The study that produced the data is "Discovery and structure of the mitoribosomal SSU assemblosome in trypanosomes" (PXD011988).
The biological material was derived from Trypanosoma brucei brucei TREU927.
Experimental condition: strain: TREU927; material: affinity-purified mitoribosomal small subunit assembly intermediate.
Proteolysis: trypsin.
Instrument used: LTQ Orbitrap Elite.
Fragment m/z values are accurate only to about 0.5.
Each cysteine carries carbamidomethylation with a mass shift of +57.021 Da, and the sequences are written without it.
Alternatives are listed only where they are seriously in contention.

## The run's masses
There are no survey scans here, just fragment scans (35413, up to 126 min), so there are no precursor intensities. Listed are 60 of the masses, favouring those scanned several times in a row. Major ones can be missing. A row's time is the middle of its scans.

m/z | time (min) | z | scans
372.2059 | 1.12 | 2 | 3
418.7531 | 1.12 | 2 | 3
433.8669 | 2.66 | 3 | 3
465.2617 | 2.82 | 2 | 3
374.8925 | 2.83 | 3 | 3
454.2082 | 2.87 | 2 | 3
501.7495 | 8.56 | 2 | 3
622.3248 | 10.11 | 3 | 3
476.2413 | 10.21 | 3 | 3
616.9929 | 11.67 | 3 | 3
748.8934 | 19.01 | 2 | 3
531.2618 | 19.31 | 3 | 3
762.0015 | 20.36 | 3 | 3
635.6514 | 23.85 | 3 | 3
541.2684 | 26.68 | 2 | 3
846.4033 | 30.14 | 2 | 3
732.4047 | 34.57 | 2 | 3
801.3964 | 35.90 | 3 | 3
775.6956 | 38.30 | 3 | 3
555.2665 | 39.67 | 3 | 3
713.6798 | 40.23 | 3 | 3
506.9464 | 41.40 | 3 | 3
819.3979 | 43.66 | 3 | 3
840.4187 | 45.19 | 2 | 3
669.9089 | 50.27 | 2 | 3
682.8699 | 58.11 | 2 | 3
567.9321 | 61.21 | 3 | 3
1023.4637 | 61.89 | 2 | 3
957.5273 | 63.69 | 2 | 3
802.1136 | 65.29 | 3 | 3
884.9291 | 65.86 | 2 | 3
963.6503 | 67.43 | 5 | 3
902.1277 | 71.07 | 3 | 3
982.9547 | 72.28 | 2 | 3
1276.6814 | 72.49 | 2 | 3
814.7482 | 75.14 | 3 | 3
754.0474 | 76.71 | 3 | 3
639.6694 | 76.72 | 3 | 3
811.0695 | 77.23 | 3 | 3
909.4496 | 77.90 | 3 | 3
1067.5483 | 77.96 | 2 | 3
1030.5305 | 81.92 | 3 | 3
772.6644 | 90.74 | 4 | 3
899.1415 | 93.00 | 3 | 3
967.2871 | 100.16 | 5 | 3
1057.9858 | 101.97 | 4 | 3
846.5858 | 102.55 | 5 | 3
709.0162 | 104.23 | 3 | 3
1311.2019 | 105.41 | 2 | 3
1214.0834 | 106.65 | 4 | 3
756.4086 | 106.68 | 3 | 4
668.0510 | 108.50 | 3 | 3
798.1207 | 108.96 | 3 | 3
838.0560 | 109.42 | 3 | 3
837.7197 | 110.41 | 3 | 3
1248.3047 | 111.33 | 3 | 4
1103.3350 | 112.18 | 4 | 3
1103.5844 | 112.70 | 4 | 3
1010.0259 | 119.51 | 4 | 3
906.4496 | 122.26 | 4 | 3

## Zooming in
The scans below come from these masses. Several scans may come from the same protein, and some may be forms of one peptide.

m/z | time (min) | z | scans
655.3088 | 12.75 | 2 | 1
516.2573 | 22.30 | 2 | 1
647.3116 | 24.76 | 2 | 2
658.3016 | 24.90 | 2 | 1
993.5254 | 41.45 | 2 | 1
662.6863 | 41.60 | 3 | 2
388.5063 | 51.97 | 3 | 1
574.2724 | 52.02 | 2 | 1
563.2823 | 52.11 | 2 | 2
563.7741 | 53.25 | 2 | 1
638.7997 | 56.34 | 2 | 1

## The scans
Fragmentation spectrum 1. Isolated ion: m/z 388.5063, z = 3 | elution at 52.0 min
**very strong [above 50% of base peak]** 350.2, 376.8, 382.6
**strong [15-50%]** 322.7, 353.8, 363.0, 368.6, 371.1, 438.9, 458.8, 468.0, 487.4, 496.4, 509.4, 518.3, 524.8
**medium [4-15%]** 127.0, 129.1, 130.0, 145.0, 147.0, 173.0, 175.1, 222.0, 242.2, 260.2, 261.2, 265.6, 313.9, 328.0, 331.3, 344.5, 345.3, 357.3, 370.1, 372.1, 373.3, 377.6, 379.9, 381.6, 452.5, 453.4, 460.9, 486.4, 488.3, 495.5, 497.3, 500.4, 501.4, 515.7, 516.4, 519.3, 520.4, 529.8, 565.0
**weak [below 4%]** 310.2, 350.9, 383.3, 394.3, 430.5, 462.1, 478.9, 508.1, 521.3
Hits: {"DGGFDNFILK with a calcium ion in place of two protons (+37.947 Da) (unlocalised)": "90%"}
Marked peaks: 382.6 [prec-H2O 3+] | 524.8 [y9 2+] | 496.4 [y8 2+] | 509.4 [b9 2+] | 468.0 [y7 2+] | 322.7 [b6 2+] | 458.8 [y7-H2O 2+] | 500.4 [b9-H2O 2+] | 129.1 [y1-H2O] | 147.0 [y1] | 173.0 [b2] | 260.2 [y2]

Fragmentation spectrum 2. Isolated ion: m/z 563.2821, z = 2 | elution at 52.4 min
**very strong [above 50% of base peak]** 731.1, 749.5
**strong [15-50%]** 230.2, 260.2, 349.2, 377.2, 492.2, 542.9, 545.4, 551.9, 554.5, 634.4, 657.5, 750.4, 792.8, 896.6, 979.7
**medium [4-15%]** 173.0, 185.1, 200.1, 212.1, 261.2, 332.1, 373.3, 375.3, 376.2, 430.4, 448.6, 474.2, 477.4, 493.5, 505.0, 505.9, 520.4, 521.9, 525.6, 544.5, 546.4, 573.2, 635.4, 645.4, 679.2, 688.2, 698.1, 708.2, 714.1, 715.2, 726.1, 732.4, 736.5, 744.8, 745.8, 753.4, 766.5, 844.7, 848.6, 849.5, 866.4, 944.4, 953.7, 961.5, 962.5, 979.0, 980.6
Compared with scan 1, the neutral mass is about 37.95 Da lighter. Shared peaks include that scan's b2 and y2. Moved by the same mass, divided by the ion's charge: that scan's y8 2+ to 477.4, y9 2+ to 505.9.
Hits: {"DGGFDNFILK": "99%"}
Marked peaks: 749.5 [y6] | 750.4 [y6 iso1] | 634.4 [y5] | 260.2 [y2] | 349.2 [a4] | 554.5 [prec-H2O 2+] | 230.2 [b3] | 377.2 [b4] | 896.6 [y7] | 492.2 [b5] | 520.4 [y4] | 373.3 [y3] | 849.5 [b8-NH3] | 866.4 [b8] | 962.5 [b9-NH3] | 635.4 [y5 iso1] | 961.5 [b9-H2O] | 173.0 [b2] | 953.7 [y8] | 732.4 [y6-NH3] | 477.4 [y8 2+] | 212.1 [b3-H2O] | 505.9 [y9 2+] | 474.2 [b5-H2O] | 375.3 [y6 2+] | 753.4 [b7]

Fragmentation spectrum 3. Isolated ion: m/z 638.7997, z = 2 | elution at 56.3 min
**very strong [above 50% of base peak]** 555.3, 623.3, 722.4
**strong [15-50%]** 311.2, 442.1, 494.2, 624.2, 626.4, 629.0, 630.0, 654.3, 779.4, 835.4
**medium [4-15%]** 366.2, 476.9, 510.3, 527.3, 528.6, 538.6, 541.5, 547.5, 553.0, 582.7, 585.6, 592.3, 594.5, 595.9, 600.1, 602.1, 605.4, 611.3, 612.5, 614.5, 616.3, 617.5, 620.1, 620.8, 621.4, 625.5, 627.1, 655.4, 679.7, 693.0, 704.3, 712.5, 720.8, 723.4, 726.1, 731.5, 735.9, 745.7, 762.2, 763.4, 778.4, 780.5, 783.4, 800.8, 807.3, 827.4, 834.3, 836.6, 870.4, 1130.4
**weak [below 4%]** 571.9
Hits: {"(pyro)-QAQMLVESMEK": "99%"}
Marked peaks: 623.3 [y5] | 555.3 [b5] | 722.4 [y6] | 442.1 [b4] | 654.3 [b6] | 494.2 [y4] | 835.4 [y7] | 311.2 [b3] | 624.2 [y5 iso1] | 626.4 [a6] | 527.3 [a5] | 783.4 [b7] | 1130.4 [b10] | 723.4 [y6 iso1] | 704.3 [y6-H2O] | 836.6 [y7 iso1] | 870.4 [b8] | 655.4 [b6 iso1]

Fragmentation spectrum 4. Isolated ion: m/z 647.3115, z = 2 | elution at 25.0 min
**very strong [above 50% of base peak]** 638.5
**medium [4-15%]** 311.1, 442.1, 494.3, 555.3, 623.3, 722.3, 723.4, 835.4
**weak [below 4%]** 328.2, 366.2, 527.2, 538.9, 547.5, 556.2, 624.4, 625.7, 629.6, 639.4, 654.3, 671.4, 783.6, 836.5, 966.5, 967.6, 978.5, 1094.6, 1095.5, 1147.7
Against scan 3, this peptide measures about 17.02 Da heavier. Recurring here: that scan's y4, y5, y6 and y7. Moved by the same mass: scan 3's b3 to 328.2, b6 to 671.4.
Hits: {"QAQMLVESMEK": "99%"}
Marked peaks: 638.5 [prec-H2O 2+] | 722.3 [y6] | 623.3 [y5] | 442.1 [b4-NH3] | 555.3 [b5-NH3] | 494.3 [y4] | 835.4 [y7] | 311.1 [b3-NH3] | 723.4 [y6 iso1] | 624.4 [y5 iso1] | 654.3 [b6-NH3] | 538.9 [y9-H2O 2+] | 966.5 [y8] | 967.6 [y8 iso1] | 836.5 [y7 iso1] | 328.2 [b3] | 556.2 [b5-NH3 iso1] | 671.4 [b6]

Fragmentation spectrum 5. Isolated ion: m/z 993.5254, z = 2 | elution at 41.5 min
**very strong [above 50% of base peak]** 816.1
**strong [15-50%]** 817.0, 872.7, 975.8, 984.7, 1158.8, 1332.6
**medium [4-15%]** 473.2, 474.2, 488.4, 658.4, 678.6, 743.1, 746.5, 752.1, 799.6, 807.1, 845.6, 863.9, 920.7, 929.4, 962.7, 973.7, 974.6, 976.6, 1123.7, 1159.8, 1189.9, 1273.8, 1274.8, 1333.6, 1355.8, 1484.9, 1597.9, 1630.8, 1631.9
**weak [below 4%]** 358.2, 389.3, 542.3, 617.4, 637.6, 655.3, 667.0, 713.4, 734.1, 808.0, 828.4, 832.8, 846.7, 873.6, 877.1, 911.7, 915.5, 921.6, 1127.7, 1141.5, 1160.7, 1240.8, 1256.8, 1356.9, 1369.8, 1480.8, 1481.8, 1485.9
Hits: {"EILPMEDGKKVEEVLEK": "99%"}
Marked peaks: 816.1 [y14 2+] | 872.7 [y15 2+] | 1158.8 [y10] | 984.7 [prec-H2O 2+] | 807.1 [y14-H2O 2+] | 973.7 [y8] | 1159.8 [y10 iso1] | 1631.9 [y14 iso1] | 1630.8 [y14] | 1273.8 [y11] | 488.4 [y4] | 746.5 [y6] | 845.6 [y7] | 1597.9 [b14] | 974.6 [y8 iso1] | 1123.7 [b10-H2O] | 1274.8 [y11 iso1] | 1480.8 [b13-H2O] | 617.4 [y5] | 1256.8 [y11-NH3] | 846.7 [y7 iso1] | 389.3 [y3] | 828.4 [b7] | 637.6 [y11 2+] | 1240.8 [b11] | 1369.8 [b12] | 713.4 [b6]

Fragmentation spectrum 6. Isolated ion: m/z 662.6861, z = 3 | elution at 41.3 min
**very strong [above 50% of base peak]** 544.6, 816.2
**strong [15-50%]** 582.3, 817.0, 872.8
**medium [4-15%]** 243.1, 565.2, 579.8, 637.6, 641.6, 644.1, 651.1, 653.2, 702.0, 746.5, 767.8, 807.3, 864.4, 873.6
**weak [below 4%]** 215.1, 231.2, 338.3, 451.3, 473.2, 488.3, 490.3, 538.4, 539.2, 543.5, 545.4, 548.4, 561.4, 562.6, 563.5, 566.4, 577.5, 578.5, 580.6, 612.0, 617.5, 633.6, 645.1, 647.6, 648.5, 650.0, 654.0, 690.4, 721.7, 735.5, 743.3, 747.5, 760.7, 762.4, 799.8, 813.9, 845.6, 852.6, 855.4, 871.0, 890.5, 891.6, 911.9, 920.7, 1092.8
Same neutral mass as scan 5, at another charge and at about the same time. Recurring here: that scan's y5, y6, y11 2+, y14 2+ and y15 2+.
Hits: {"EILPMEDGKKVEEVLEK": "99%"}
Marked peaks: 544.6 [y14 3+] | 816.2 [y14 2+] | 872.8 [y15 2+] | 582.3 [y15 3+] | 702.0 [y12 2+] | 637.6 [y11 2+] | 243.1 [b2] | 579.8 [y10 2+] | 746.5 [y6] | 215.1 [a2] | 338.3 [b3-H2O] | 747.5 [y6 iso1] | 617.5 [y5]

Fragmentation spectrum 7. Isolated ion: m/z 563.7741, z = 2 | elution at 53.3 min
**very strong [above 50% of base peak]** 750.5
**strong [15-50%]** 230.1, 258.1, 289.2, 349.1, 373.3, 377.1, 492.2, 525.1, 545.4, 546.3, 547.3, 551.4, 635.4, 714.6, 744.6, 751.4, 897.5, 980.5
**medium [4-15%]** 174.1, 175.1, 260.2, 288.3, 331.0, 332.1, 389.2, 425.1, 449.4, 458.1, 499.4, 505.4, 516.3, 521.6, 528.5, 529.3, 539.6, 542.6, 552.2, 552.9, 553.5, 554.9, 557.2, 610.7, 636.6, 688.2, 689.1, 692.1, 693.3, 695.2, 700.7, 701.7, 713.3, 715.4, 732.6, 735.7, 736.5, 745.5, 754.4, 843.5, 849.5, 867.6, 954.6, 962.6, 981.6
Relative to scan 2, the neutral mass is about 0.98 Da heavier. The peaks in common include scan 2's b3, b4, b5, y2 and y3.
Hits: {"DGGFDN(deam)FILK": "90%"}
Marked peaks: 750.5 [y6] | 635.4 [y5] | 377.1 [b4] | 980.5 [b9] | 751.4 [y6 iso1] | 230.1 [b3] | 349.1 [a4] | 897.5 [y7] | 373.3 [y3] | 492.2 [b5] | 260.2 [y2] | 554.9 [prec-H2O 2+] | 962.6 [b9-H2O] | 754.4 [b7] | 954.6 [y8] | 849.5 [b8-H2O] | 449.4 [y7 2+] | 636.6 [y5 iso1] | 981.6 [b9 iso1]

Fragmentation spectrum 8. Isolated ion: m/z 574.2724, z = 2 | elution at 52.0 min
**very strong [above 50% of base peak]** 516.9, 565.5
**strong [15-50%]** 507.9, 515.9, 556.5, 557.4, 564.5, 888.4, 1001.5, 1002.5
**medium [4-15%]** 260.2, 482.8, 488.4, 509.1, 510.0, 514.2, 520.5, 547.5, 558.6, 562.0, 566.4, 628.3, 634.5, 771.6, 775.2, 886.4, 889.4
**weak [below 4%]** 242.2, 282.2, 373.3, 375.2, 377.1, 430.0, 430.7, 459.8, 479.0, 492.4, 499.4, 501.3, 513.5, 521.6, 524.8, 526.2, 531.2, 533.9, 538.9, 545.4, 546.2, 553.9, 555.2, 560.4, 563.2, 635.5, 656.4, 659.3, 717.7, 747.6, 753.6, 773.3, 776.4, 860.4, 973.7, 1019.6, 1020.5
Compared with scan 2, this peptide measures about 21.98 Da heavier. Shared peaks include that scan's b4, y2, y3, y4 and y5. Moved by the same mass, divided by the ion's charge: scan 2's b5 to 514.2, b7 to 775.2, b8 to 888.4, y6 to 771.6, y9 2+ to 516.9.
Hits: {"DGGFDNFILK with a sodium ion in place of a proton (+21.982 Da); the site is not settled": "90%"}
Marked peaks: 565.5 [prec-H2O 2+] | 516.9 [y9 2+] | 1001.5 [b9] | 888.4 [b8] | 507.9 [y9-H2O 2+] | 1002.5 [b9 iso1] | 514.2 [b5] | 634.5 [y5] | 889.4 [b8 iso1] | 775.2 [b7] | 260.2 [y2] | 520.5 [y4] | 771.6 [y6] | 628.3 [b6] | 242.2 [y2-H2O] | 635.5 [y5 iso1] | 776.4 [b7 iso1] | 521.6 [y4 iso1] | 377.1 [b4] | 373.3 [y3]

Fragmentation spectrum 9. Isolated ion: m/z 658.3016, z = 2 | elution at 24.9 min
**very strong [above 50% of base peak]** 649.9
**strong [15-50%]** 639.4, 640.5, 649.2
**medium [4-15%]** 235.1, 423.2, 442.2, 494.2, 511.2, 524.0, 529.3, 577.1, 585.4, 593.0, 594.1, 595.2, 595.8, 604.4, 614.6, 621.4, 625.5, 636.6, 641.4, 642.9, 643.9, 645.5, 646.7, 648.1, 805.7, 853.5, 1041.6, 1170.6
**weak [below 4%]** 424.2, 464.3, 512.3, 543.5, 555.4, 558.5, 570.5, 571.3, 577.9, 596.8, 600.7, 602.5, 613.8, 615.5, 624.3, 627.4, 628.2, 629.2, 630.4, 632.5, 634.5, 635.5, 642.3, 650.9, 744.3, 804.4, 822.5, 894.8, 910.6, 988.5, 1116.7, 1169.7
Compared with scan 4, this peptide measures about 21.98 Da heavier. The peaks in common include scan 4's y4. Moved by the same mass: scan 4's y6 to 744.3, y8 to 988.5.
Hits: {"QAQMLVESMEK and a sodium ion in place of a proton (+21.982 Da), position not fixed by the fragments": "90%"}
Marked peaks: 649.2 [prec-H2O 2+] | 585.4 [y10-H2O 2+] | 1170.6 [y10-NH3] | 494.2 [y4] | 442.2 [b4-NH3] | 822.5 [b7] | 744.3 [y6] | 804.4 [b7-H2O] | 988.5 [y8]

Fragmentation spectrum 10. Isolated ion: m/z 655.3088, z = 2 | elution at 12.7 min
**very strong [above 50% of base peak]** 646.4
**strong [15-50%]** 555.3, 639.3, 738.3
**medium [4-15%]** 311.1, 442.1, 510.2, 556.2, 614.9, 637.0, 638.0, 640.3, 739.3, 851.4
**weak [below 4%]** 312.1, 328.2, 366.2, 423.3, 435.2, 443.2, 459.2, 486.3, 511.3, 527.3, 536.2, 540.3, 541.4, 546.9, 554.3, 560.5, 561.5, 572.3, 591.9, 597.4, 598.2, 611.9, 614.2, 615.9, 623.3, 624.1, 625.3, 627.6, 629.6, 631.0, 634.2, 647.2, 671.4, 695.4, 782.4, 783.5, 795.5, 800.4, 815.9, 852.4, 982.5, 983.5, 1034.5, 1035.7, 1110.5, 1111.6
Relative to scan 4, this peptide measures about 15.99 Da heavier. Shared peaks include scan 4's b3. Moved by the same mass: scan 4's y4 to 510.2, y5 to 639.3, y6 to 738.3, y7 to 851.4, y8 to 982.5.
Hits: {"QAQMLVESM(ox)EK": "99%"}
Marked peaks: 646.4 [prec-H2O 2+] | 639.3 [y5] | 555.3 [b5-NH3] | 738.3 [y6] | 442.1 [b4-NH3] | 510.2 [y4] | 556.2 [b5-NH3 iso1] | 311.1 [b3-NH3] | 640.3 [y5 iso1] | 851.4 [y7] | 739.3 [y6 iso1] | 982.5 [y8] | 328.2 [b3] | 1110.5 [y9] | 511.3 [y4 iso1] | 852.4 [y7 iso1] | 572.3 [b5] | 554.3 [b5-H2O] | 783.5 [b7-NH3] | 983.5 [y8 iso1] | 1111.6 [y9 iso1] | 443.2 [b4-NH3 iso1]

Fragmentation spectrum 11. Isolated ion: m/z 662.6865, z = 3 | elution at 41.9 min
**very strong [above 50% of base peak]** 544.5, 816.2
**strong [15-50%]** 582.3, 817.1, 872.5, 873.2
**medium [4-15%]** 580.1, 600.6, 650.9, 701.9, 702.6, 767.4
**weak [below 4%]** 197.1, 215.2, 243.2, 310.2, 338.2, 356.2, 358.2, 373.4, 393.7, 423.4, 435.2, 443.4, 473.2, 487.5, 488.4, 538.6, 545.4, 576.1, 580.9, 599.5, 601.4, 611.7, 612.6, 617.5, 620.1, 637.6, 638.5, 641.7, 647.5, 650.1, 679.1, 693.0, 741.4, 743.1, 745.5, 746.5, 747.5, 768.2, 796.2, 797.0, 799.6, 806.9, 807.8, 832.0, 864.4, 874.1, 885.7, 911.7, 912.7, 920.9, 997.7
The same precursor as scan 6. Shared peaks include scan 6's y6, y10 2+, y11 2+, y12 2+, y14 2+, y14 3+, y15 2+ and y15 3+.
Hits: {"EILPMEDGKKVEEVLEK": "99%"}
Marked peaks: 816.2 [y14 2+] | 544.5 [y14 3+] | 582.3 [y15 3+] | 872.5 [y15 2+] | 580.1 [y10 2+] | 767.4 [y13 2+] | 701.9 [y12 2+] | 637.6 [y11 2+] | 215.2 [a2] | 243.2 [b2] | 746.5 [y6] | 338.2 [b3-H2O] | 423.4 [y7 2+] | 617.5 [y5] | 747.5 [y6 iso1]

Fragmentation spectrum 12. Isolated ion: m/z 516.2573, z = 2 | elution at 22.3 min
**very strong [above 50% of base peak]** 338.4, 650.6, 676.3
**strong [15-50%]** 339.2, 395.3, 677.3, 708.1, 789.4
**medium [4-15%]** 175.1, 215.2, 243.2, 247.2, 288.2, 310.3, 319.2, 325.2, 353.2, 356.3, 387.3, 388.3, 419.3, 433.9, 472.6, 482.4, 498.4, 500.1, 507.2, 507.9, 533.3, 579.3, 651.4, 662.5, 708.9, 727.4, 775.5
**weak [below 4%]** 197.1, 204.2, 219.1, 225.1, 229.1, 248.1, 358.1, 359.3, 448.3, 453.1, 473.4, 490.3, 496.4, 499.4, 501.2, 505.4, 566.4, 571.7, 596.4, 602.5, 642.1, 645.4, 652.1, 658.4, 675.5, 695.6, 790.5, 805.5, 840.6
Compared with scan 5, this peptide measures about 954.54 Da lighter. Shifted by that mass, divided by the ion's charge: that scan's y10 to 204.2 (y2 here), y11 to 319.2 (y3 here), y14 to 676.3 (y6 here), y15 2+ to 395.3 (y7 2+ here).
Hits: {"EILPMEDGK": "99%"}
Marked peaks: 338.4 [y6 2+ or b3-H2O] | 676.3 [y6] | 395.3 [y7 2+] | 677.3 [y6 iso1] | 789.4 [y7] | 243.2 [b2] | 507.2 [prec-H2O 2+] | 356.3 [b3] | 215.2 [a2] | 319.2 [y3] | 579.3 [y5] | 790.5 [y7 iso1] | 204.2 [y2] | 448.3 [y4] | 225.1 [b2-H2O] | 658.4 [y6-H2O]

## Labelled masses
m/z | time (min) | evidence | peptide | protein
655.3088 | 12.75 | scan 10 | QAQMLVESM(ox)EK | Tb06.4F7.280
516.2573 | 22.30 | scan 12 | EILPMEDGK | Tb06.4F7.280
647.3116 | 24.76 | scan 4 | QAQMLVESMEK | Tb06.4F7.280
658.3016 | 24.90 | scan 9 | QAQMLVESMEK with a sodium ion in place of a proton (+21.982 Da); the site is not settled | Tb06.4F7.280
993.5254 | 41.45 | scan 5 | EILPMEDGKKVEEVLEK | Tb06.4F7.280
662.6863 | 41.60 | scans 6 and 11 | EILPMEDGKKVEEVLEK | Tb06.4F7.280
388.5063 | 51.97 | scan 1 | DGGFDNFILK with a calcium ion in place of two protons (+37.947 Da); the site is not settled | Tb06.4F7.280
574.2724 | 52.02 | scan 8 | DGGFDNFILK with a sodium ion in place of a proton (+21.982 Da); the site is not settled | Tb06.4F7.280
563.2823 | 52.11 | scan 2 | DGGFDNFILK | Tb06.4F7.280
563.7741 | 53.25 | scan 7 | DGGFDN(deam)FILK | Tb06.4F7.280
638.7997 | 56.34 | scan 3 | (pyro)-QAQMLVESMEK | Tb06.4F7.280

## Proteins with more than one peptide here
- Scans 1, 2, 3, 4, 5, 6, 7, 8, 9, 10, 11 and 12: 4 peptides of 39S ribosomal protein L28, mitochondrial (Tb06.4F7.280, Q586A2). These scans cover residues 133-142 and 176-203 of its 241 residues.